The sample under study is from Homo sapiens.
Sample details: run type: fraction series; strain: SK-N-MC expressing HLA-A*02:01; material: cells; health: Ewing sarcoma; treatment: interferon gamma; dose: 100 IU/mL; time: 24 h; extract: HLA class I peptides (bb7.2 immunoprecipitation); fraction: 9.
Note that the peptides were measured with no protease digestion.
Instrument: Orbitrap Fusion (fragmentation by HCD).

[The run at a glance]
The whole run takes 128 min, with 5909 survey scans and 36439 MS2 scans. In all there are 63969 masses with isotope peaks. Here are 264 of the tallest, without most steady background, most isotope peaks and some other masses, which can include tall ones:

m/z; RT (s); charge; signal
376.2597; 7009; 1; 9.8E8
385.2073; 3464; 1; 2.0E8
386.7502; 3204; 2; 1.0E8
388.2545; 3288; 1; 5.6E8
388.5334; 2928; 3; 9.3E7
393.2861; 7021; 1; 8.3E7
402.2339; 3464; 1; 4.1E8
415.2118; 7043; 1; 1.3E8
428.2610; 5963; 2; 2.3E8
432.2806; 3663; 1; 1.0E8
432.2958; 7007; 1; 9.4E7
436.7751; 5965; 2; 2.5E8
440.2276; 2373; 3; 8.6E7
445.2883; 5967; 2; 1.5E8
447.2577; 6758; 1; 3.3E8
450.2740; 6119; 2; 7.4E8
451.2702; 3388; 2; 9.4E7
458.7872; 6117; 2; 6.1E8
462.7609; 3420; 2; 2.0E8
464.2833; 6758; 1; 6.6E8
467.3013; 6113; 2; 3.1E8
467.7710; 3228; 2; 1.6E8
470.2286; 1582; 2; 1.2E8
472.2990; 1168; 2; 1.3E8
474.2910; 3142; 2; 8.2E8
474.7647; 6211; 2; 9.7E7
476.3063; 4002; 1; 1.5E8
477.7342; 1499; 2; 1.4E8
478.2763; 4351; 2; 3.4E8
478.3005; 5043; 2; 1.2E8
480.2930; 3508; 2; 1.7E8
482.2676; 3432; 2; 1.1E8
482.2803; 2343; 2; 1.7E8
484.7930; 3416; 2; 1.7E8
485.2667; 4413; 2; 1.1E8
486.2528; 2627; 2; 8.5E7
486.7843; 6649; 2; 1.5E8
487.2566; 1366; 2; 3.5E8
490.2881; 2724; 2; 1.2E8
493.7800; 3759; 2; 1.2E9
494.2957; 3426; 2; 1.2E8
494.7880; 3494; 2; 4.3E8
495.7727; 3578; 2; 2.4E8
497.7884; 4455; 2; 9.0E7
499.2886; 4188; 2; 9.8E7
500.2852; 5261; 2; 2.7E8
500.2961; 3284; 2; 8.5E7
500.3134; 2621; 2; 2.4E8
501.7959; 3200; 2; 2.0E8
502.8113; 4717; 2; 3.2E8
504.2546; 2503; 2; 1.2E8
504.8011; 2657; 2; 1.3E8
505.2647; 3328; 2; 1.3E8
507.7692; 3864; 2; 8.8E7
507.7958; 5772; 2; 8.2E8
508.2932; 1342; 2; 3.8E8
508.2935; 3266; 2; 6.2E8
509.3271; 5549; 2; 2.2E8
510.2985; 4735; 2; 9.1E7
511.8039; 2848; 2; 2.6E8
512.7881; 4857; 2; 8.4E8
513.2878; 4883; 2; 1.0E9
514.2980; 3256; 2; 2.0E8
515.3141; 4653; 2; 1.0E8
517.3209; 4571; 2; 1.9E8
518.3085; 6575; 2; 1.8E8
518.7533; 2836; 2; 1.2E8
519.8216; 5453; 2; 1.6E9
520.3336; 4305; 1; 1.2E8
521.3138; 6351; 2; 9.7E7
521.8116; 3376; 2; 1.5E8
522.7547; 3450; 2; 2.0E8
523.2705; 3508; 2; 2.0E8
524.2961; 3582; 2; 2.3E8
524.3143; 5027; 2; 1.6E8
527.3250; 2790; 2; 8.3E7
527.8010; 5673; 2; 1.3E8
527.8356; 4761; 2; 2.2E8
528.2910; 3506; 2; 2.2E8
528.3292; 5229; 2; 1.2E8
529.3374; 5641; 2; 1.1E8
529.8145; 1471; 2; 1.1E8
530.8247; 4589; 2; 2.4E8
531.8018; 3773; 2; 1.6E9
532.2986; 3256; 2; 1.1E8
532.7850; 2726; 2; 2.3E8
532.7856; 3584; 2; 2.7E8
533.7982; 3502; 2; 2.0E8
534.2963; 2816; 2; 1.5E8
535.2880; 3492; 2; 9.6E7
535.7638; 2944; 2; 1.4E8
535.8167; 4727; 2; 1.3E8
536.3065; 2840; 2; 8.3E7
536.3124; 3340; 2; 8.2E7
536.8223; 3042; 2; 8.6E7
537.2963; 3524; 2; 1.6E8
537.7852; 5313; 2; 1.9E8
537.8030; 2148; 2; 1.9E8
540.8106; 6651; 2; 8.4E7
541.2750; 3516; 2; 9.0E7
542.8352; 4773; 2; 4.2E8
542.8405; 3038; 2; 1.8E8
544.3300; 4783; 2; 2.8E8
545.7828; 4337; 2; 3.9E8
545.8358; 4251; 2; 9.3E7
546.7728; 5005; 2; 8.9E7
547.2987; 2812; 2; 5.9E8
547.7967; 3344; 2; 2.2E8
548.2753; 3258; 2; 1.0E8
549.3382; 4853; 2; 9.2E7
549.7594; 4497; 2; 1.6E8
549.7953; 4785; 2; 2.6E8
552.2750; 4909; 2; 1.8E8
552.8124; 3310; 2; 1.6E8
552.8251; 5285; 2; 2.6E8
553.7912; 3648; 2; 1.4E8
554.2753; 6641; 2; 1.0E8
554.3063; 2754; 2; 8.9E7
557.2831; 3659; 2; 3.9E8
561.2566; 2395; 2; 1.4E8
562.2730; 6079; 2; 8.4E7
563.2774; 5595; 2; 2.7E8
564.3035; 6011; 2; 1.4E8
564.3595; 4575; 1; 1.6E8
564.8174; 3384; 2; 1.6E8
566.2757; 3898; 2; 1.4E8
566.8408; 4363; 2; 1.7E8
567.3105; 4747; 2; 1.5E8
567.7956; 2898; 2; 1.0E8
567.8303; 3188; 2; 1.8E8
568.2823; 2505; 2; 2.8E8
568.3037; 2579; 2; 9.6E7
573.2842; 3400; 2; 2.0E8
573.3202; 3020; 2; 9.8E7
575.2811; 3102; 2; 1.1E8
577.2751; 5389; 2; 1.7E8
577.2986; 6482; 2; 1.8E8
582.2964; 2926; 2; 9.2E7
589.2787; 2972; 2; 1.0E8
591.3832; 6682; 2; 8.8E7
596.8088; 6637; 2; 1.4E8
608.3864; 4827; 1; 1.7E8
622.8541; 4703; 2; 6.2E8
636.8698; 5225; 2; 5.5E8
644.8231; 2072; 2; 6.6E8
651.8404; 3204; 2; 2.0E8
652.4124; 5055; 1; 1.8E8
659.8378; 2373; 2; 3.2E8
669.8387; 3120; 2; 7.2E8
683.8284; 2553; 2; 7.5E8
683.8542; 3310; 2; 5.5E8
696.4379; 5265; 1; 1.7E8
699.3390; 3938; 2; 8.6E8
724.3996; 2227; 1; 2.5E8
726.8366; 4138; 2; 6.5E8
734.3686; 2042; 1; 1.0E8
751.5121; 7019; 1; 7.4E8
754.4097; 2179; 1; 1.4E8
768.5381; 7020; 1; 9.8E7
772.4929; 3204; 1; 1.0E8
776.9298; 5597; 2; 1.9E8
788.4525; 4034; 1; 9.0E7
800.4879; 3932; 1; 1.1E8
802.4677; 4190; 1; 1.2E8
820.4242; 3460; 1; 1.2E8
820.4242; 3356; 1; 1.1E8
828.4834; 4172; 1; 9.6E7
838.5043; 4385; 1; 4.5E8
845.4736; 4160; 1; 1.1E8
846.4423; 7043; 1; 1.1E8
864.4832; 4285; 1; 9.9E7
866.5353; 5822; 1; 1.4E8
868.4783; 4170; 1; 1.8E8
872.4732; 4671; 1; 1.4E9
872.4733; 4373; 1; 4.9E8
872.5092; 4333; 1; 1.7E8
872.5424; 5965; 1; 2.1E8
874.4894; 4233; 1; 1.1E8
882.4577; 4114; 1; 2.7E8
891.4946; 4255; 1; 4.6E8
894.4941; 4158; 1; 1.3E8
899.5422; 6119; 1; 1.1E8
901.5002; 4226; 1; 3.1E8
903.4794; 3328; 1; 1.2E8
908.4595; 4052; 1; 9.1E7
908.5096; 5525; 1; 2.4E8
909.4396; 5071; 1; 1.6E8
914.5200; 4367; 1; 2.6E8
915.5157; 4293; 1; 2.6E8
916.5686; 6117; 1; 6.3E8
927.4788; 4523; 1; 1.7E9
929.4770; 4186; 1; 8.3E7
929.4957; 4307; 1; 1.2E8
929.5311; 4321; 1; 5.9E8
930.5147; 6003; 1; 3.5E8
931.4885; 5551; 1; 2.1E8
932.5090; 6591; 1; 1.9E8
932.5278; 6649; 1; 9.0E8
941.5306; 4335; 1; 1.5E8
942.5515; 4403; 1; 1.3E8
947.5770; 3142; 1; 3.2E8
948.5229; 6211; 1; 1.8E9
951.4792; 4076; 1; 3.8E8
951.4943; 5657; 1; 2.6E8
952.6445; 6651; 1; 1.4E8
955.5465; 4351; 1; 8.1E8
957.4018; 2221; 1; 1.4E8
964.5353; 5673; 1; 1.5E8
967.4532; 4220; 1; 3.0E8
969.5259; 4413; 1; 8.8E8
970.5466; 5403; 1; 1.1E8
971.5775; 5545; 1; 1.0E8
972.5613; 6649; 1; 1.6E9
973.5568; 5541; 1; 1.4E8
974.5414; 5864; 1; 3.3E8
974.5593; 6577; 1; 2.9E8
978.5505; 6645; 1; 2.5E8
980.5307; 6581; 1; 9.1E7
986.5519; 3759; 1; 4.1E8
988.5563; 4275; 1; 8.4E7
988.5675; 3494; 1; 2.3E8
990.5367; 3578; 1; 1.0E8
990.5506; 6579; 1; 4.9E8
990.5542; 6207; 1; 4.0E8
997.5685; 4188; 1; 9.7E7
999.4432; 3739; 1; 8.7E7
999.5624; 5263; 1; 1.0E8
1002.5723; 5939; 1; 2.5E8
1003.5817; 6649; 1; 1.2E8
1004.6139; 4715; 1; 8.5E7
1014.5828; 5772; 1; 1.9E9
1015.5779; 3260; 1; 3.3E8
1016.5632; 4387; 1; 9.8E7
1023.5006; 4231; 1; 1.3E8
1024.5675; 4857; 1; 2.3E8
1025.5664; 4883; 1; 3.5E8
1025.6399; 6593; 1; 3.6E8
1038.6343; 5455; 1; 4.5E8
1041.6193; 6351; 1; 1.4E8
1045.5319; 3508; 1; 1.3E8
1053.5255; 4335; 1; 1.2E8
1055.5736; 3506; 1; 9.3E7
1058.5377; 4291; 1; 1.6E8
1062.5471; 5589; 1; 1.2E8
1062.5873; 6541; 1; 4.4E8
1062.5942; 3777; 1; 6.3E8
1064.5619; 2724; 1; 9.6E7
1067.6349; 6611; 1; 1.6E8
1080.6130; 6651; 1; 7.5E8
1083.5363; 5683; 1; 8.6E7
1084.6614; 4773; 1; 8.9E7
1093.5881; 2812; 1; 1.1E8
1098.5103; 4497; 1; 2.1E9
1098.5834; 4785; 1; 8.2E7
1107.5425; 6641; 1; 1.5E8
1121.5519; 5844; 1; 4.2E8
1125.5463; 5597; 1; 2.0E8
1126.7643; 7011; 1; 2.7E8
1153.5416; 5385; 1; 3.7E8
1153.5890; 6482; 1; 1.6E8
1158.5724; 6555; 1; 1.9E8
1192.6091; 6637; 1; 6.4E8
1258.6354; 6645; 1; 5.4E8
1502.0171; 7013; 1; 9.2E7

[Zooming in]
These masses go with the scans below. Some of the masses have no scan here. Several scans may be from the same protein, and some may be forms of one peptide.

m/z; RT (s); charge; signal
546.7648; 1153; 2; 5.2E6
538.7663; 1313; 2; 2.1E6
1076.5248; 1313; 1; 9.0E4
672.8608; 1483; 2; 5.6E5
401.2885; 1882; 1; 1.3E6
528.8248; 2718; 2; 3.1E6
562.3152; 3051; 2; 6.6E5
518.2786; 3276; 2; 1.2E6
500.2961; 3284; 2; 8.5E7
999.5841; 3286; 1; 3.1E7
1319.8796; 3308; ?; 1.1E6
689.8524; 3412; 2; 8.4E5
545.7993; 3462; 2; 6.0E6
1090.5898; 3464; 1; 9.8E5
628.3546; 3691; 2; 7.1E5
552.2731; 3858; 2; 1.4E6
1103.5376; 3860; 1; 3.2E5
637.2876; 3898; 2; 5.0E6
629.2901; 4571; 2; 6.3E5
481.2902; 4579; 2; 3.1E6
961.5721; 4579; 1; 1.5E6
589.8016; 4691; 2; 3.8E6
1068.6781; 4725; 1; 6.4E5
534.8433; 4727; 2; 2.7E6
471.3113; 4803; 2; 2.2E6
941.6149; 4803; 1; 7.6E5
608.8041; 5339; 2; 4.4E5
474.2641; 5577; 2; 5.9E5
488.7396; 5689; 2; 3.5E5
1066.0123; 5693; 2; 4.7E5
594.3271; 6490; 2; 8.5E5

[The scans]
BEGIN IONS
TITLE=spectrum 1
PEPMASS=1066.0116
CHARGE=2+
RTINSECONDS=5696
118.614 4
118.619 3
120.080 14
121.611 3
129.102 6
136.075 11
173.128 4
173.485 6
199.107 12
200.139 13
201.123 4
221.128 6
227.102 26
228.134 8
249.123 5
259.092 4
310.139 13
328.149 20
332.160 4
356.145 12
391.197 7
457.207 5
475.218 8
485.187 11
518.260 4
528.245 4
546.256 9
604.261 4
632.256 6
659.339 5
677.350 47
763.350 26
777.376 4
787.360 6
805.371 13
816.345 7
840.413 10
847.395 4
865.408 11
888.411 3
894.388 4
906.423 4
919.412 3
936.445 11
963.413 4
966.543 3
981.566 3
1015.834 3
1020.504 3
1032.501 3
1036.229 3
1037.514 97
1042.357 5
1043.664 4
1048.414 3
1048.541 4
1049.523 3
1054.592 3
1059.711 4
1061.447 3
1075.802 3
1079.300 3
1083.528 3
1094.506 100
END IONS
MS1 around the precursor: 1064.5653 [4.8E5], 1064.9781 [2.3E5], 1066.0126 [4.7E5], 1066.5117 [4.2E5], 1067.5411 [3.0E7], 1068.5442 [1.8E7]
Putative IDs: no peptide assigned

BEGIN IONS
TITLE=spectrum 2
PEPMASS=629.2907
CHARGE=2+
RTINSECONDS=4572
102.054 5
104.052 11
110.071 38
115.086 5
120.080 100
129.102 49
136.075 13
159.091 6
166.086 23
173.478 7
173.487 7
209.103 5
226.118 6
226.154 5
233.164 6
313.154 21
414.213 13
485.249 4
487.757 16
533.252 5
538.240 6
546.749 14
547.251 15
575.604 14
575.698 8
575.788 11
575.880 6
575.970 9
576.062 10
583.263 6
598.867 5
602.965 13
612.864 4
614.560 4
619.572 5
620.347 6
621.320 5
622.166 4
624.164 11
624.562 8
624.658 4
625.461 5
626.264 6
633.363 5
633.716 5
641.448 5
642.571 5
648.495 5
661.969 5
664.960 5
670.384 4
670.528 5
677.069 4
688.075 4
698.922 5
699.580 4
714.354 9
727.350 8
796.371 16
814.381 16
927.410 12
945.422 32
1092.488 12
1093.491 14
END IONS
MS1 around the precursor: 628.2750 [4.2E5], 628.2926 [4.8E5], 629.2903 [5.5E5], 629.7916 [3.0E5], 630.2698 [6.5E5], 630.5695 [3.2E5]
Putative IDs:
- YLHANGASMFF, probability 99%
Identified fragments:
y1	166.09
y2	313.15
b3	414.21
b4	485.25
b7	727.35
b8	814.38
b9	945.42
b10	1092.49
b10++	546.75
b8-H2O	796.37
b9-H2O	927.41
b10-NH3++	538.24
int(HA)	209.10
imm(M)	104.05
imm(H)	110.07
imm(F)	120.08
imm(Y)	136.08
b10++ iso1	547.25
b10 iso1	1093.49

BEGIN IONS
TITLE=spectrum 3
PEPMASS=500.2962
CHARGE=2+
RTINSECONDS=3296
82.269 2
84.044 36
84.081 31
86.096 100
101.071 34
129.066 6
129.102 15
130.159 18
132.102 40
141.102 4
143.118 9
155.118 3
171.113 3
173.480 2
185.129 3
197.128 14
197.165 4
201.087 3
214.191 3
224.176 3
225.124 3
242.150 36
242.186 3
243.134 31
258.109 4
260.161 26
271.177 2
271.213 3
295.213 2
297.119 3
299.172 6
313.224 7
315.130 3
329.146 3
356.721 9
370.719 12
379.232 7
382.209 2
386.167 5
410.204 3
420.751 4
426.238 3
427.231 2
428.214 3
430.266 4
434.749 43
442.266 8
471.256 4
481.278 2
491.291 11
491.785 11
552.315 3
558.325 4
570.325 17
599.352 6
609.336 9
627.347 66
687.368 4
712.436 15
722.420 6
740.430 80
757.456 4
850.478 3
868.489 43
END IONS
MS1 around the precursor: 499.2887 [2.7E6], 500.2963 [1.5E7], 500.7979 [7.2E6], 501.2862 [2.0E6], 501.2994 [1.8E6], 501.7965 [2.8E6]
Putative IDs:
- KLAEGAGIQL, probability 99%
Identified fragments:
y1	132.10
y2	260.16
y4	430.27
y6	558.33
y7	687.37
b2	242.19
b3	313.22
b4	442.27
b6	570.33
b7	627.35
b8	740.43
b8++	370.72
b9	868.49
b9++	434.75
y2-H2O	242.15
y2-NH3	243.13
b2-H2O	224.18
b3-H2O	295.21
b5-H2O	481.28
b6-H2O	552.32
b7-H2O	609.34
b8-H2O	722.42
b9-H2O	850.48
b9-NH3++	426.24
a2	214.19
a7	599.35
a8	712.44
parent-H2O++	491.29
parent-NH3++	491.79
int(GA)	129.07
int(GI-CO)	143.12
int(GI)	171.11
int(LA)	185.13
int(AE)	201.09
int(AEG)	258.11
int(GIQ)	299.17
int(EGAG)	315.13
int(AEGA)	329.15
imm(E-H2O)	84.04
imm(K-NH3)	84.08
imm(L/I)	86.10
imm(Q)	101.07

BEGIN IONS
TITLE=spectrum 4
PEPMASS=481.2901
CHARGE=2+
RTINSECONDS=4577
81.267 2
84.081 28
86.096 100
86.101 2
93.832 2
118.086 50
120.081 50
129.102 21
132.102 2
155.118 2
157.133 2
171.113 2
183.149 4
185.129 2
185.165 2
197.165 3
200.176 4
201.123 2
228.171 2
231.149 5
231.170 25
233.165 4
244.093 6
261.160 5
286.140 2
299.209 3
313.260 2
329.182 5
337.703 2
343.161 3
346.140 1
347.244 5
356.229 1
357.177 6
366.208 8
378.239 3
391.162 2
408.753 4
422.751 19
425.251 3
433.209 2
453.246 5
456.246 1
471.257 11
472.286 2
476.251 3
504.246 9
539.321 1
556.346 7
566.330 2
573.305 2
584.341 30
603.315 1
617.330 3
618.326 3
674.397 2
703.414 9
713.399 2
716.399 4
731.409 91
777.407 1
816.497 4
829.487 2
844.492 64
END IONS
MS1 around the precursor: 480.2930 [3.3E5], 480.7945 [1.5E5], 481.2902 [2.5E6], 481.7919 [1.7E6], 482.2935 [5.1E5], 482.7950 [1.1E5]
Putative IDs:
- KVAGDIFLV, probability 99%
Identified fragments:
y1	118.09
y2	231.17
y3	378.24
b2	228.17
b3	299.21
b4	356.23
b5	471.26
b6	584.34
b7	731.41
b7++	366.21
b8	844.49
b8++	422.75
y7-H2O	716.40
b5-H2O	453.25
b6-H2O	566.33
b7-H2O	713.40
a2	200.18
a6	556.35
a7	703.41
a8	816.50
parent-H2O++	472.29
int(VA)	171.11
int(IF-CO)	233.17
int(AGD)	244.09
int(IF)	261.16
int(GDI)	286.14
int(VAGD)	343.16
int(AGDI)	357.18
int(GDIF)	433.21
imm(K-NH3)	84.08
imm(L/I)	86.10
imm(F)	120.08

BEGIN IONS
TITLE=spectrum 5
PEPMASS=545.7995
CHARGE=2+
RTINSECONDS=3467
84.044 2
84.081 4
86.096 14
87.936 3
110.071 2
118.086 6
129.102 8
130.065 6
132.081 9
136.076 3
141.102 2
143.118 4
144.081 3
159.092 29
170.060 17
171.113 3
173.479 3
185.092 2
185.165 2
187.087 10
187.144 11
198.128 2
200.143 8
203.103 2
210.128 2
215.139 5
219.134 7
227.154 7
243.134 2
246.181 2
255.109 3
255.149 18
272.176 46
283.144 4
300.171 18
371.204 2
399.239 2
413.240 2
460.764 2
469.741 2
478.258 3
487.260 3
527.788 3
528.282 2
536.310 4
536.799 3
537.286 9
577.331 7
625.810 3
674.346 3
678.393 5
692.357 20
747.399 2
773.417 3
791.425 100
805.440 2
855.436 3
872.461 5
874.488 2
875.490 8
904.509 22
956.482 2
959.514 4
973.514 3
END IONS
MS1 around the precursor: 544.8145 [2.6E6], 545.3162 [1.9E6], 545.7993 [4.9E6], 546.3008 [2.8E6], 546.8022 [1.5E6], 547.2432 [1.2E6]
Putative IDs:
- WIVDRTTTV, probability 99%
Identified fragments:
y1	118.09
y2	219.13
y5	577.33
y6	692.36
y7	791.43
y8	904.51
b2	300.17
b3	399.24
b7	872.46
b8	973.51
b8++	487.26
y6-H2O	674.35
y7-H2O	773.42
b7-NH3	855.44
b8-NH3	956.48
b8-H2O++	478.26
a2	272.18
parent-NH3++	537.29
int(TT-H2O)	185.09
int(TT)	203.10
int(VDR)	371.20
imm(L/I)	86.10
imm(W)	159.09

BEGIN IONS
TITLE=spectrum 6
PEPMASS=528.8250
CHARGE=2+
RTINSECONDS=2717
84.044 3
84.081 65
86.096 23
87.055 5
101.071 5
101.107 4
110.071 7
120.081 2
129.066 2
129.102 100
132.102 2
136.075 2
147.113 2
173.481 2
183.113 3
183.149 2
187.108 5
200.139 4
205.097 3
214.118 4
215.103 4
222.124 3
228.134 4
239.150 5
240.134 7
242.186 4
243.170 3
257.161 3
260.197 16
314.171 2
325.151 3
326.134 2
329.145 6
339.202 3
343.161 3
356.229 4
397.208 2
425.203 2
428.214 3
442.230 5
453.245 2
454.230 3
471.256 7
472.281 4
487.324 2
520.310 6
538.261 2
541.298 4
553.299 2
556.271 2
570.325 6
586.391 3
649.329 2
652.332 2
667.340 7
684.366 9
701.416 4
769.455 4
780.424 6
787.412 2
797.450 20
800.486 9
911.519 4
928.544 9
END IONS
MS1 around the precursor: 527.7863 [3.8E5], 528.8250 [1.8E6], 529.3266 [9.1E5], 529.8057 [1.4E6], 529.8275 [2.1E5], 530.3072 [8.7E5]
Putative IDs:
- KQVDVNIKL, probability 99%
Identified fragments:
y1	132.10
y2	260.20
y4	487.32
y5	586.39
y6	701.42
y7	800.49
y8	928.54
b2	257.16
b3	356.23
b4	471.26
b5	570.33
b6	684.37
b7	797.45
y2-H2O	242.19
y2-NH3	243.17
y8-NH3	911.52
b2-H2O	239.15
b2-NH3	240.13
b3-NH3	339.20
b4-H2O	453.25
b4-NH3	454.23
b5-NH3	553.30
b6-NH3	667.34
b7-NH3	780.42
a1	101.11
a7	769.46
parent-NH3++	520.31
int(VDV)	314.17
int(DVN)	329.15
int(QVD)	343.16
int(VDVN)	428.21
int(QVDV)	442.23
imm(Q-NH3)	84.04
imm(K-NH3)	84.08
imm(L/I)	86.10
imm(N)	87.06
imm(Q)	101.07

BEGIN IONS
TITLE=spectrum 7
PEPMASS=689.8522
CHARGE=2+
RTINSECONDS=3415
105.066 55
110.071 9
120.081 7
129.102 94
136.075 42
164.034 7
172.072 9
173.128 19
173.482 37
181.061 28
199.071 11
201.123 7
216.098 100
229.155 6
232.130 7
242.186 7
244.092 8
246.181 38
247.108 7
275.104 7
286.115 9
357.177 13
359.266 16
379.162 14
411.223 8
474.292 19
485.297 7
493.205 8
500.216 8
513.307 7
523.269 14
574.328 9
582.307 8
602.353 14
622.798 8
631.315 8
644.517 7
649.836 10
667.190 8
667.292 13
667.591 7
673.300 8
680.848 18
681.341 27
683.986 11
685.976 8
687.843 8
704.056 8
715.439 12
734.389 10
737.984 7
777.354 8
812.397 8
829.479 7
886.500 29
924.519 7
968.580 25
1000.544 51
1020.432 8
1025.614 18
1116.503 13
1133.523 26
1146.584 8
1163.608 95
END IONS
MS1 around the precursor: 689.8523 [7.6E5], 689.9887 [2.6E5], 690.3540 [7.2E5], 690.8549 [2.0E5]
Putative IDs:
- SQYNGNLQDLKV, probability 99%
Identified fragments:
y2	246.18
y3	359.27
y4	474.29
y5	602.35
y6	715.44
y7	829.48
y8	886.50
y9	1000.54
y10	1163.61
y10++	582.31
b2	216.10
b3	379.16
b4	493.21
b7	777.35
b9	1020.43
b10	1133.52
b11++	631.32
y2-NH3	229.16
y10-NH3	1146.58
b2-NH3	199.07
b10-NH3	1116.50
b11-NH3++	622.80
parent-H2O++	680.85
parent-NH3++	681.34
int(NG)	172.07
int(LK)	242.19
int(QD)	244.09
int(NGN)	286.12
int(LQD)	357.18
imm(Y)	136.08

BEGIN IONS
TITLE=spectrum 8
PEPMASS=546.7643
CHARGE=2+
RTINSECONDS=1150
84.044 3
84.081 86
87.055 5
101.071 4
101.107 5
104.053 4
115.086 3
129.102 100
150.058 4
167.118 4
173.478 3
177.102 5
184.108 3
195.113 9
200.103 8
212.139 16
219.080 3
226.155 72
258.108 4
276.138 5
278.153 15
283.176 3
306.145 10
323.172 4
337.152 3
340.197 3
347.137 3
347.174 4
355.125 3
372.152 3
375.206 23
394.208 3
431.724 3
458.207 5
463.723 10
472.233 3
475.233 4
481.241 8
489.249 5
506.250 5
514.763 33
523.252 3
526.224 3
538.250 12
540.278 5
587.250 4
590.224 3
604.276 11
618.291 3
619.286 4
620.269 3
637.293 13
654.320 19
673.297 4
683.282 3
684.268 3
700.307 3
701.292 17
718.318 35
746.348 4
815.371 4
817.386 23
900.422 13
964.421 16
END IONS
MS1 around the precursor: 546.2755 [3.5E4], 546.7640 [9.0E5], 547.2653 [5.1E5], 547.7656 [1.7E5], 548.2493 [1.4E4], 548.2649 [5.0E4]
Putative IDs:
- KM(ox)AQENPKM, probability 99%
Identified fragments:
y1	150.06
y2	278.15
y3	375.21
y4	489.25
y5	618.29
y6	746.35
y7	817.39
y8	964.42
b2	276.14
b3	347.17
b4	475.23
b5	604.28
b6	718.32
b7	815.37
b8++	472.23
y8-CH4SO	900.42
b2-CH4SO	212.14
b3-CH4SO	283.18
b4-NH3	458.21
b5-CH4SO	540.28
b5-NH3	587.25
b6-CH4SO	654.32
b6-H2O	700.31
b6-NH3	701.29
b8-NH3++	463.72
a1	101.11
parent-CH4SO++	514.76
parent-NH3++	538.25
int(NPK)	340.20
int(M(ox)AQ)	347.14
int(QEN)	372.15
imm(E-H2O)	84.04
imm(K-NH3)	84.08
imm(N)	87.06
imm(Q)	101.07
imm(M)	104.05

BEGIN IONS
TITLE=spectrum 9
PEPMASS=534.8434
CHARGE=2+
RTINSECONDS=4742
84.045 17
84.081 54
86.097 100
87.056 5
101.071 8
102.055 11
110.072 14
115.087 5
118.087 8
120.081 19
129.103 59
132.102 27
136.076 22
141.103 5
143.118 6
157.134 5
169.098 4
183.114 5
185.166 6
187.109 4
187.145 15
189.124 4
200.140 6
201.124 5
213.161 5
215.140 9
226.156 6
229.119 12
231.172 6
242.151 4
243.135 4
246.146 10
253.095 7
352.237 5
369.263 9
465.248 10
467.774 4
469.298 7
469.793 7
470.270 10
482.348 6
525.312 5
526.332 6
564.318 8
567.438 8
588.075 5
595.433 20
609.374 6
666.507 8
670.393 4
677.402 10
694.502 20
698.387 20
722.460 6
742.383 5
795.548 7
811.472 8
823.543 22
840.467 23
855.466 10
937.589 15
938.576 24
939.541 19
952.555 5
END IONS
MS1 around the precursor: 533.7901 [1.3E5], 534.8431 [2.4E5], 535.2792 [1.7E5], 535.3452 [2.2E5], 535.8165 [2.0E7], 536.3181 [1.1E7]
Putative IDs:
- VLRIIVENL, probability 99%
Identified fragments:
y1	132.10
y2	246.15
b2	213.16
b3	369.26
b4	482.35
b5	595.43
b6	694.50
b7	823.54
b8	937.59
b8++	469.30
y2-NH3	229.12
b3-NH3	352.24
a2	185.17
a5	567.44
a6	666.51
a7	795.55
parent-NH3++	526.33
imm(E-H2O)	84.05
imm(L/I)	86.10
imm(N)	87.06
imm(E)	102.06
Another precursor seems to contribute: VLHDVIYVI [z=2] - y2 231.17, b4 465.25, b5 564.32, b6 677.40, b7 840.47, b8 939.54

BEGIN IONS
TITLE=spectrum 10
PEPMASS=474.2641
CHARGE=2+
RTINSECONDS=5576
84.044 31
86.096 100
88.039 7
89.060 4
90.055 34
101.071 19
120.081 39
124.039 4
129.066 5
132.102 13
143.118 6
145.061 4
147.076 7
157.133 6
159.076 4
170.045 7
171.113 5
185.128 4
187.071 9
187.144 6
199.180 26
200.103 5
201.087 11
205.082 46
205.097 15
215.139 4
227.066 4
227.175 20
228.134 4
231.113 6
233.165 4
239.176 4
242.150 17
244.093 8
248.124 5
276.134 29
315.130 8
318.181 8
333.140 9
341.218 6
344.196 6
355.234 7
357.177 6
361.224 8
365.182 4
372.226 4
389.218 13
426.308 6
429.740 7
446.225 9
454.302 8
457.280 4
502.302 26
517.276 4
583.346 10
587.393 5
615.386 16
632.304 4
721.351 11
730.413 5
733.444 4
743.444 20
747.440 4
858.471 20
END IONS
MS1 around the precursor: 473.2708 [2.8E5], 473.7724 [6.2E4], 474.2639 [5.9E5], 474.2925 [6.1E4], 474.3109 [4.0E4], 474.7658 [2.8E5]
Putative IDs:
- LLFGALQDA, probability 65%
- LLQFLDQA, probability 35%
The evidence is split between these peptides.
Identified fragments, assuming the first:
y1	90.06
y2	205.08
y3	333.14
y4	446.23
y7	721.35
b2	227.18
b5	502.30
b6	615.39
b7	743.44
b8	858.47
y2-H2O	187.07
y3-H2O	315.13
a2	199.18
a6	587.39
int(GA)	129.07
int(AL-CO)	157.13
int(AL)	185.13
int(FG)	205.10
int(LQ)	242.15
int(QD)	244.09
int(FGA)	276.13
int(LFG)	318.18
int(LQD)	357.18
int(LFGA)	389.22
imm(Q-NH3)	84.04
imm(L/I)	86.10
imm(D)	88.04
imm(Q)	101.07
imm(F)	120.08

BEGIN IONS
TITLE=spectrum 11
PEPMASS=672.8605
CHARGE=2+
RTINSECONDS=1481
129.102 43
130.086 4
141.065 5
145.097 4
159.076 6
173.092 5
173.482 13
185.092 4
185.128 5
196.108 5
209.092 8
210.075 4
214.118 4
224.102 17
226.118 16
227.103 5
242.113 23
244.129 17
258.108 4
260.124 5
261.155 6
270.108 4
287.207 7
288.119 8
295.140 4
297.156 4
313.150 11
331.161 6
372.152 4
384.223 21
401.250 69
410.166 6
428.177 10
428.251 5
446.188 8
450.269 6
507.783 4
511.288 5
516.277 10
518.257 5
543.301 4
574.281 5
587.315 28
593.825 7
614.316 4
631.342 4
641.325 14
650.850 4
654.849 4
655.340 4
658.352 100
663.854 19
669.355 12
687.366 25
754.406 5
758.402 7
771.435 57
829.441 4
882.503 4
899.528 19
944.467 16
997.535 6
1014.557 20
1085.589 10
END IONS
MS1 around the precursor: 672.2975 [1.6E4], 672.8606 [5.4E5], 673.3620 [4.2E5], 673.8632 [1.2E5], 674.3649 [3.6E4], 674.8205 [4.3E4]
Putative IDs: no confident match

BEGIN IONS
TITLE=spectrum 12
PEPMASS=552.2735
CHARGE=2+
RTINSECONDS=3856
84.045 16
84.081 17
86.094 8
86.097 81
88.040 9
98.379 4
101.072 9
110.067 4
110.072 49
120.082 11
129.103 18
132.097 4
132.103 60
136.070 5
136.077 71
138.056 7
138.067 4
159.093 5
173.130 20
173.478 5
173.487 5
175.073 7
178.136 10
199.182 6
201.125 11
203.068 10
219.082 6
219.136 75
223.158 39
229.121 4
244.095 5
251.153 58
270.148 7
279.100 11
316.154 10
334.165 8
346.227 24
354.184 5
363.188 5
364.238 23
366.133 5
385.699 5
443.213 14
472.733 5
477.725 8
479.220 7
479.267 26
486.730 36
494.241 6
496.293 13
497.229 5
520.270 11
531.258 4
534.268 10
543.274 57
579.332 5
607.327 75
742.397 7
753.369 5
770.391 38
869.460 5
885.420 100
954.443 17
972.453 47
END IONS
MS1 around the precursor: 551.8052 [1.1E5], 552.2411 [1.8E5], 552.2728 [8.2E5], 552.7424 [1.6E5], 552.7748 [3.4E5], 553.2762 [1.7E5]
Putative IDs:
- HLIDQYDSL, probability 99%
Identified fragments:
y1	132.10
y2	219.14
y3	334.17
y4	497.23
b2	251.15
b3	364.24
b4	479.27
b5	607.33
b6	770.39
b6++	385.70
b7	885.42
b7++	443.21
b8	972.45
b8++	486.73
y2-H2O	201.13
y3-H2O	316.15
y4-H2O	479.22
b3-H2O	346.23
b6-NH3	753.37
b8-H2O	954.44
b8-H2O++	477.73
a2	223.16
a5	579.33
a6	742.40
parent-H2O++	543.27
int(DS-CO)	175.07
int(DS)	203.07
int(ID)	229.12
int(DQ)	244.10
int(YD)	279.10
int(YDS)	366.13
imm(Q-NH3)	84.05
imm(L/I)	86.10
imm(D)	88.04
imm(Q)	101.07
imm(H)	110.07
imm(Y)	136.08

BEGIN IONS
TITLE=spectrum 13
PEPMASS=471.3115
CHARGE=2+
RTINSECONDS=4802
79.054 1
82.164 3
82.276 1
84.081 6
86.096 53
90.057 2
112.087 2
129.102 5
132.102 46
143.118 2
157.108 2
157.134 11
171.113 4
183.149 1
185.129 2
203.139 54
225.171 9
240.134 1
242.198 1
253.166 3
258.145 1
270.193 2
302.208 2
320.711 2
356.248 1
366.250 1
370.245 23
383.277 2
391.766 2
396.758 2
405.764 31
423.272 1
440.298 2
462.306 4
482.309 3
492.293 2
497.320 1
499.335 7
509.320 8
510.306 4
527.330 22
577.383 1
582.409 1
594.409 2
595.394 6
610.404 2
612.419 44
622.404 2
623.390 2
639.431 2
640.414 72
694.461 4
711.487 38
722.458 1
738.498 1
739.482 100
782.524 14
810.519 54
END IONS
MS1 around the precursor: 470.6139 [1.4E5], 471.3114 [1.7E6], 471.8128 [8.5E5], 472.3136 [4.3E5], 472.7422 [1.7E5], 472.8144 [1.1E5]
Putative IDs:
- RILGSLVAI, probability 99%
Identified fragments:
y1	132.10
y2	203.14
y3	302.21
b2	270.19
b3	383.28
b4	440.30
b5	527.33
b6	640.41
b6++	320.71
b7	739.48
b7++	370.25
b8	810.52
b8++	405.76
y2-H2O	185.13
b2-NH3	253.17
b3-NH3	366.25
b4-NH3	423.27
b5-H2O	509.32
b5-NH3	510.31
b6-H2O	622.40
b6-NH3	623.39
b7-NH3	722.46
b8-H2O++	396.76
a2	242.20
a5	499.34
a6	612.42
a7	711.49
a8	782.52
parent-H2O++	462.31
int(LG-CO)	143.12
int(LG)	171.11
int(LGS-H2O)	240.13
int(LGS)	258.15
imm(L/I)	86.10
imm(R-NH3)	112.09

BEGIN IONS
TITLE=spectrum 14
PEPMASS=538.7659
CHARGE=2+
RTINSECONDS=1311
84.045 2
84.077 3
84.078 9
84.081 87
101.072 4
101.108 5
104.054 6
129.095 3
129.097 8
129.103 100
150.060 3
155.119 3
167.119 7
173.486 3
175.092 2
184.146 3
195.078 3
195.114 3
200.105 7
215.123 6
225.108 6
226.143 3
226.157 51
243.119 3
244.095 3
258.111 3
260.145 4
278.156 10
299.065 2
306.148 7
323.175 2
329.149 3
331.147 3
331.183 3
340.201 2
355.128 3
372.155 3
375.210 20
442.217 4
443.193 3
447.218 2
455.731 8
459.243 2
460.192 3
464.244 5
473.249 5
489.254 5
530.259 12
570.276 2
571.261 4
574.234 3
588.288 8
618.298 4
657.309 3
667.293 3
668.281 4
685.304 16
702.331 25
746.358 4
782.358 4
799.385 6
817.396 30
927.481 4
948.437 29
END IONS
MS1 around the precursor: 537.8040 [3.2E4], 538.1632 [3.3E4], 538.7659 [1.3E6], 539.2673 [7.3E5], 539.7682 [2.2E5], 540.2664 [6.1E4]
Against scan 8, the neutral mass is about 16.00 Da lighter. Shared peaks include scan 8's y1, y2, y3, y4, y5, y6 and y7. Moved by the same mass: scan 8's b2 to 260.15, b3 to 331.18, b4 to 459.24, b5 to 588.29, b6 to 702.33.
Putative IDs:
- KMAQENPKM, probability 99%
Identified fragments:
y1	150.06
y2	278.16
y3	375.21
y4	489.25
y5	618.30
y6	746.36
y7	817.40
y8	948.44
b2	260.15
b3	331.18
b4	459.24
b5	588.29
b6	702.33
b7	799.39
b8	927.48
b8++	464.24
b2-NH3	243.12
b4-NH3	442.22
b5-H2O	570.28
b5-NH3	571.26
b6-NH3	685.30
b7-NH3	782.36
b8-NH3++	455.73
a1	101.11
parent-NH3++	530.26
int(AQE)	329.15
int(MAQ)	331.15
int(NPK)	340.20
int(QEN)	372.16
int(AQEN)	443.19
int(MAQE)	460.19
imm(E-H2O)	84.05
imm(K-NH3)	84.08
imm(Q)	101.07
imm(M)	104.05

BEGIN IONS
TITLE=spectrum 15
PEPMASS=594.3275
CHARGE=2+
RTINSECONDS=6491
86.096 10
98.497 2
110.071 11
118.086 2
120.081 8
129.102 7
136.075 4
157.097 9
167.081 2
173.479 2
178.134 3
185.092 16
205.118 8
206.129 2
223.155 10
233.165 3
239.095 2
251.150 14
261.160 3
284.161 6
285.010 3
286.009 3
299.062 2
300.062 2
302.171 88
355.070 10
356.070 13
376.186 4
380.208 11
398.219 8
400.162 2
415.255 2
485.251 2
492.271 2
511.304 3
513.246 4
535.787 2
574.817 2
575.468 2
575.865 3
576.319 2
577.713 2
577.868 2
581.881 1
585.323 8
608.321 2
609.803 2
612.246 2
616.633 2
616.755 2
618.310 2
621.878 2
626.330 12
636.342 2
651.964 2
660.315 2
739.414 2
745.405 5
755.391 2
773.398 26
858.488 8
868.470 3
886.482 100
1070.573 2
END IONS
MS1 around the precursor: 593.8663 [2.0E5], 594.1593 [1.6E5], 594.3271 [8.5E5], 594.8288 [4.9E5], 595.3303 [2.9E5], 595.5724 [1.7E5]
Putative IDs:
- HLFIDFLPSV, probability 99%
Identified fragments:
y1	118.09
y2	205.12
y3	302.17
y4	415.26
b2	251.15
b3	398.22
b4	511.30
b5	626.33
b6	773.40
b7	886.48
b8++	492.27
b9	1070.57
b9++	535.79
y3-H2O	284.16
b3-H2O	380.21
b5-H2O	608.32
b6-H2O	755.39
b7-H2O	868.47
a2	223.16
a6	745.41
a7	858.49
parent-H2O++	585.32
int(PS-CO)	157.10
int(PS-H2O)	167.08
int(PS)	185.09
int(LF-CO)	233.17
int(LF)	261.16
int(FID)	376.19
imm(L/I)	86.10
imm(H)	110.07
imm(F)	120.08

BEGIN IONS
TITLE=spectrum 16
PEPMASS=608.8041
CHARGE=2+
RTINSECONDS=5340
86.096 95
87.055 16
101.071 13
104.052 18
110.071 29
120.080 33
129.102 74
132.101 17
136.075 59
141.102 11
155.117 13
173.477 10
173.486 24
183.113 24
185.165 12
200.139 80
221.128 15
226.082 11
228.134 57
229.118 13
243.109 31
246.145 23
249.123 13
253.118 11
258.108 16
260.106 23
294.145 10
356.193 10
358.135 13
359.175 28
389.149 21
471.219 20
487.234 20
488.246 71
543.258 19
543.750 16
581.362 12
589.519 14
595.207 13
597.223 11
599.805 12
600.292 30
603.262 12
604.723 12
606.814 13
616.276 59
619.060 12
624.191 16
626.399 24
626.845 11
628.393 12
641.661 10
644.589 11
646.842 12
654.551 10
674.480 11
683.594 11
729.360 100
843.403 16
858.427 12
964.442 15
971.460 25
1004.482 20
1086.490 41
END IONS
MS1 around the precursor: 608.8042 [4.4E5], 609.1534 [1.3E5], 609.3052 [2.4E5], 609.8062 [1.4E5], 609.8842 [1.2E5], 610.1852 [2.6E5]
Putative IDs:
- NLMQEINQNL, probability 99%
Identified fragments:
y1	132.10
y2	246.15
y4	488.25
y7	858.43
b2	228.13
b3	359.18
b4	487.23
b5	616.28
b6	729.36
b7	843.40
b8	971.46
y2-NH3	229.12
y3-H2O	356.19
y4-NH3	471.22
a1	87.06
a2	200.14
parent-NH3++	600.29
int(NQ)	243.11
int(QE)	258.11
int(MQ)	260.11
int(MQE)	389.15
imm(L/I)	86.10
imm(Q)	101.07
imm(M)	104.05

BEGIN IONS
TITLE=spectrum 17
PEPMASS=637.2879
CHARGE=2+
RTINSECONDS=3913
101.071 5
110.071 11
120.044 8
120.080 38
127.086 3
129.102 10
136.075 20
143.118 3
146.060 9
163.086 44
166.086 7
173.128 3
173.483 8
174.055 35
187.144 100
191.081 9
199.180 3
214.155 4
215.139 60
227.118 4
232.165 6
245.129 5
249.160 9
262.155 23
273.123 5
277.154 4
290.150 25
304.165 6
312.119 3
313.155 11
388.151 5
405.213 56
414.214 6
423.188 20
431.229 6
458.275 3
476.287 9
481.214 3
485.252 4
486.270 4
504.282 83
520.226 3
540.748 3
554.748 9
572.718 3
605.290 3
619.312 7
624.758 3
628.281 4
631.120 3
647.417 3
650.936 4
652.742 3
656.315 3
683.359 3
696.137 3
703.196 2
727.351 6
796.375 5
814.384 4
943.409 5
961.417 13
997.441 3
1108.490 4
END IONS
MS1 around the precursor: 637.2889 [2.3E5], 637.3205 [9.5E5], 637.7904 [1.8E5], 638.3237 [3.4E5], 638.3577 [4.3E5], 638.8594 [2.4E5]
Relative to scan 2, the neutral mass is about 15.99 Da heavier. The peaks in common include scan 2's b3, b4, b7, b8, y1 and y2. Shifted by that mass, divided by the ion's charge: scan 2's b9 to 961.42, b10 to 1108.49, b10++ to 554.75.
Putative IDs:
- YLHANGASM(ox)FF, probability 99%
Identified fragments:
y1	166.09
y2	313.16
b2	277.15
b3	414.21
b4	485.25
b6	656.32
b7	727.35
b8	814.38
b9	961.42
b9++	481.21
b10	1108.49
b10++	554.75
b8-H2O	796.38
b9-H2O	943.41
a2	249.16
parent-CH4SO++	605.29
parent-H2O++	628.28
imm(H)	110.07
imm(F)	120.08
imm(Y)	136.08

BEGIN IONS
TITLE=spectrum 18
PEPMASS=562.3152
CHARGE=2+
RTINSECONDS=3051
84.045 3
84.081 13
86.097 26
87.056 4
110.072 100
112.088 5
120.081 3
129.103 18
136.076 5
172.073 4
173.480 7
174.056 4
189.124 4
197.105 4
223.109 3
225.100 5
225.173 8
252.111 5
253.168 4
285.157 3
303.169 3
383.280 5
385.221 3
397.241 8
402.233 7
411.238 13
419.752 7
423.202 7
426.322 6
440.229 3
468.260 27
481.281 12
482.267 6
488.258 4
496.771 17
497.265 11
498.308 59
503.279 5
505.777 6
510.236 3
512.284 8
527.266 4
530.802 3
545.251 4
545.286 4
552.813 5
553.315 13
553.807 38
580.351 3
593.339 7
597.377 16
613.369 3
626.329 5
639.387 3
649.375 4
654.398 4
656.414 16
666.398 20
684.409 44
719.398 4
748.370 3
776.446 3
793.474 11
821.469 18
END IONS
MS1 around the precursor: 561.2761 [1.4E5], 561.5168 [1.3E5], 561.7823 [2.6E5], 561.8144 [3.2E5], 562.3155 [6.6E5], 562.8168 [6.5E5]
Putative IDs:
- RLLDVSHNGL, probability 99%
Identified fragments:
y2	189.12
y3	303.17
y4	440.23
y5	527.27
y6	626.33
b3	383.28
b4	498.31
b5	597.38
b6	684.41
b7	821.47
b7++	411.24
b8++	468.26
b9++	496.77
y3-H2O	285.16
y4-NH3	423.20
y5-NH3	510.24
b2-NH3	253.17
b4-NH3	481.28
b5-NH3	580.35
b6-H2O	666.40
b7-H2O++	402.23
b9-NH3++	488.26
a6	656.41
a7	793.47
parent-H2O++	553.32
parent-NH3++	553.81
int(NG)	172.07
int(SH-CO)	197.11
int(SH)	225.10
int(HN)	252.11
imm(L/I)	86.10
imm(N)	87.06
imm(H)	110.07
imm(R-NH3)	112.09

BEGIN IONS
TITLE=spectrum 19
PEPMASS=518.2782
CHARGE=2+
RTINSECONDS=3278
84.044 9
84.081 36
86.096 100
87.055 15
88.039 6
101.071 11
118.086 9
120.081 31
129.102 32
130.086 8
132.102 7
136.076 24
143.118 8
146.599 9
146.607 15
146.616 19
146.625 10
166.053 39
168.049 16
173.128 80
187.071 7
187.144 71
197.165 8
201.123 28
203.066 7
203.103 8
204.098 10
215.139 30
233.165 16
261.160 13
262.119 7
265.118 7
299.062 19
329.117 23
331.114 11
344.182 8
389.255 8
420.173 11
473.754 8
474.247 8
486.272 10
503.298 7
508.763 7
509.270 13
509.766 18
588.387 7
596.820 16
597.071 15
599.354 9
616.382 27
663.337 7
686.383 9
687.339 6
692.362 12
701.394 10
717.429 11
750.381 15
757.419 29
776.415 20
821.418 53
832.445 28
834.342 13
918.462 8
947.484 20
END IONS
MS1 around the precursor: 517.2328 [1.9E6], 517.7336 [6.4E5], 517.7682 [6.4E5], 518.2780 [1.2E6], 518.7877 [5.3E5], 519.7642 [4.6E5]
Putative IDs:
- KIFNITDNA, probability 99%
Identified fragments:
y2	204.10
y4	420.17
b3	389.26
b4	503.30
b5	616.38
b6	717.43
b8++	473.75
y2-NH3	187.07
b4-NH3	486.27
b5-NH3	599.35
a5	588.39
parent-H2O++	509.27
parent-NH3++	509.77
imm(K-NH3)	84.08
imm(L/I)	86.10
imm(N)	87.06
imm(D)	88.04
imm(F)	120.08

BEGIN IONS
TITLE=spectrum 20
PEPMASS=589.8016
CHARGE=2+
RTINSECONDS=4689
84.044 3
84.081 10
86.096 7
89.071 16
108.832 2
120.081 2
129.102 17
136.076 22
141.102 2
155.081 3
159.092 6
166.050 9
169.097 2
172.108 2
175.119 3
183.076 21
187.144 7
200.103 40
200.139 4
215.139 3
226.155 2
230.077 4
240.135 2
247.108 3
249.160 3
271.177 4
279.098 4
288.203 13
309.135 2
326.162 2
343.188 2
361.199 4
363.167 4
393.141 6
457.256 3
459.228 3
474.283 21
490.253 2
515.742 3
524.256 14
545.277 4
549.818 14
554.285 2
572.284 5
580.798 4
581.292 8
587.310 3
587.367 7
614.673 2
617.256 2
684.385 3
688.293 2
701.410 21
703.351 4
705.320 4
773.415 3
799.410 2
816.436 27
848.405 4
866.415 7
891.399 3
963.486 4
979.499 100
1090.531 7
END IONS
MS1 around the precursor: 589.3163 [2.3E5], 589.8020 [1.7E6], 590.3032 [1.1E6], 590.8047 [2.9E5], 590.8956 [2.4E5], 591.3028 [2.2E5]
Putative IDs:
- AQYDNLWRL, probability 99%
Identified fragments:
y2	288.20
y3	474.28
y4	587.37
y5	701.41
y6	816.44
y7	979.50
y7++	490.25
y8++	554.29
b2	200.10
b3	363.17
b6	705.32
b7	891.40
b8++	524.26
y2-NH3	271.18
y3-NH3	457.26
y5-NH3	684.39
y6-NH3	799.41
y8-NH3	1090.53
y8-H2O++	545.28
b2-NH3	183.08
b6-NH3	688.29
b8-NH3++	515.74
a2	172.11
parent-H2O++	580.80
parent-NH3++	581.29
int(DN)	230.08
int(YD)	279.10
int(WR)	343.19
int(YDN)	393.14
imm(Q-NH3)	84.04
imm(L/I)	86.10
imm(Y)	136.08
imm(W)	159.09

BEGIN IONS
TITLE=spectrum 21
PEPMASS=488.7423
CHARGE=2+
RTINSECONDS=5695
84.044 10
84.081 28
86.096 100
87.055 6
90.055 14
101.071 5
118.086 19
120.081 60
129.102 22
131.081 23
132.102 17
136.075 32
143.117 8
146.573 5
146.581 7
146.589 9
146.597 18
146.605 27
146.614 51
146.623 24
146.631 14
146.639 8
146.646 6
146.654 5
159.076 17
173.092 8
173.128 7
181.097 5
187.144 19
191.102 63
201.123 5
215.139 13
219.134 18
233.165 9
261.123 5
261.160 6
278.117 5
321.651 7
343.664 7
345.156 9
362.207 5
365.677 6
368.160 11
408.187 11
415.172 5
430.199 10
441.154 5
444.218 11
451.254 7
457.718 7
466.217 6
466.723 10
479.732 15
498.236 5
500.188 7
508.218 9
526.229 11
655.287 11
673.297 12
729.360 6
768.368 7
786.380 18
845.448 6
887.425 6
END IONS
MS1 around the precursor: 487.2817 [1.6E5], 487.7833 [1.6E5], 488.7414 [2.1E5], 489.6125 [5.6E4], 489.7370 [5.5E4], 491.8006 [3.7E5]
Putative IDs:
- SAFGYFITA, probability 99%
Identified fragments:
y1	90.06
y2	191.10
y4	451.25
b2	159.08
b5	526.23
b6	673.30
b7	786.38
b8	887.43
y2-H2O	173.09
b4-H2O	345.16
b5-H2O	508.22
b6-H2O	655.29
b7-H2O	768.37
a2	131.08
a5	498.24
parent-H2O++	479.73
int(IT-CO)	187.14
int(IT)	215.14
int(FI-CO)	233.17
int(FI)	261.16
int(FIT)	362.21
int(FGY)	368.16
imm(L/I)	86.10
imm(F)	120.08
imm(Y)	136.08

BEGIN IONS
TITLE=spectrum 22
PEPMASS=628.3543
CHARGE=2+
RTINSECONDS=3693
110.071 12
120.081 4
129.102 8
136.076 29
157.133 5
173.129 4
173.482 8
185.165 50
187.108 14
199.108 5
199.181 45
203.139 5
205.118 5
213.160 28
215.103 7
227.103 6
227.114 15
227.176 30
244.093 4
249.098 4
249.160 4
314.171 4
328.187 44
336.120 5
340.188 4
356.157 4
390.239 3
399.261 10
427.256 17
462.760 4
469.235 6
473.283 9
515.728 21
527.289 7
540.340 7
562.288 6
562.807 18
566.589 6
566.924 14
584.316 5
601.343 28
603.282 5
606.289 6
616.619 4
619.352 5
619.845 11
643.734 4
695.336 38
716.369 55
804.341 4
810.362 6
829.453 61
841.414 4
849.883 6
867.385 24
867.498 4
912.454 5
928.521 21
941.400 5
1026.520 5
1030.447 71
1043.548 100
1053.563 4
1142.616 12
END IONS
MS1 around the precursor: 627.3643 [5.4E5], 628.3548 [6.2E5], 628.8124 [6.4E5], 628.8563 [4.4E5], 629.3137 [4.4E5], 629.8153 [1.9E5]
Putative IDs:
- IVDVIDQNRAL, probability 99%
Identified fragments:
y2	203.14
y4	473.28
y5	601.34
y6	716.37
y7	829.45
y8	928.52
y9	1043.55
y10	1142.62
b2	213.16
b3	328.19
b4	427.26
b5	540.34
b9	1053.56
b9++	527.29
b10++	562.81
y5-NH3	584.32
y9-NH3	1026.52
a2	185.17
a4	399.26
parent-H2O++	619.35
parent-NH3++	619.85
int(VD-CO)	187.11
int(VD)	215.10
int(DQ)	244.09
int(VDV)	314.17
Another precursor seems to contribute: LLYGDPELEHA [z=2] - y2 227.11, b2 227.18, y3 356.16, b3 390.24, b5 562.29, y6 695.34, y7 810.36, y8 867.39, y9 1030.45

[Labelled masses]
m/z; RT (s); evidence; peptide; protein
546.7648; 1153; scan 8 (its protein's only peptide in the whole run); KM(ox)AQENPKM; SOX14 (or a close relative) (rests on one peptide)
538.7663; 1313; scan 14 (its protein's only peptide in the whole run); KMAQENPKM; SOX14 (or a close relative) (rests on one peptide)
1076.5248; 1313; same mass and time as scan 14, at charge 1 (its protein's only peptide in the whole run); KMAQENPKM; SOX14 (or a close relative) (rests on one peptide)
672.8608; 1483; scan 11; unlabelled; -
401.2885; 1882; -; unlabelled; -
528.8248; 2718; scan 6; KQVDVNIKL; UBXN2A
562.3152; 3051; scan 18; RLLDVSHNGL; LRRC8E
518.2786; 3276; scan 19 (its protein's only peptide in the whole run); KIFNITDNA; MRPL3 (rests on one peptide)
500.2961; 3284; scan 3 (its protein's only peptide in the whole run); KLAEGAGIQL; RBM23 (rests on one peptide)
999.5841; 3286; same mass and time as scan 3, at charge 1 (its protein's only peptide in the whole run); KLAEGAGIQL; RBM23 (rests on one peptide)
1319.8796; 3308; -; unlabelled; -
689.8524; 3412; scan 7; SQYNGNLQDLKV; CSDE1
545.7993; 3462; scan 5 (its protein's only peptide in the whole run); WIVDRTTTV; SLC1A4 (rests on one peptide)
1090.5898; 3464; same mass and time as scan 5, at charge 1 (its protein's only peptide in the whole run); WIVDRTTTV; SLC1A4 (rests on one peptide)
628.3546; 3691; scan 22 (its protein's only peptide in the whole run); IVDVIDQNRAL; RPL14 (rests on one peptide)
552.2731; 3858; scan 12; HLIDQYDSL; LRRC8E
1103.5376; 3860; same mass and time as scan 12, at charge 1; HLIDQYDSL; LRRC8E
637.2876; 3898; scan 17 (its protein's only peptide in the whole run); YLHANGASM(ox)FF; MT-CYB (rests on one peptide)
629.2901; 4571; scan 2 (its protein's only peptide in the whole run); YLHANGASMFF; MT-CYB (rests on one peptide)
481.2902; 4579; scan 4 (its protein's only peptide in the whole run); KVAGDIFLV; CLMN (rests on one peptide)
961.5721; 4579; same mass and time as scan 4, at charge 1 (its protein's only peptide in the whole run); KVAGDIFLV; CLMN (rests on one peptide)
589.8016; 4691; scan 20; AQYDNLWRL; MIEF1
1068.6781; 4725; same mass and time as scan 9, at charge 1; VLRIIVENL; PTBP1
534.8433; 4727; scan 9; VLRIIVENL; PTBP1
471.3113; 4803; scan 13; RILGSLVAI; SLC29A1
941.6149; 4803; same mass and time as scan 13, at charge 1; RILGSLVAI; SLC29A1
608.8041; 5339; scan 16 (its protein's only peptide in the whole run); NLMQEINQNL; MTHFD1L (rests on one peptide)
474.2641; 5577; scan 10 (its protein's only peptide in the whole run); LLFGALQDA (uncertain); UTP25, if the peptide is right (rests on one peptide)
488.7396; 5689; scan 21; SAFGYFITA; SLC29A1
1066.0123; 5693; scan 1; unlabelled; -
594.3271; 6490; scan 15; HLFIDFLPSV; MIEF1

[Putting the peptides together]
- Scans 12 and 18: 2 peptides of Volume-regulated anion channel subunit LRRC8E (LRRC8E, Q6NSJ5). These scans cover residues 368-376 and 679-688 of its 796 residues.
- Scans 13 and 21: 2 peptides of Equilibrative nucleoside transporter 1 (SLC29A1, Q99808). These scans cover residues 111-119 and 204-212 of its 456 residues.
- Scans 15 and 20: 2 peptides of Mitochondrial dynamics protein MIEF1 (MIEF1, Q9NQG6). These scans cover residues 307-316 and 331-339 of its 463 residues.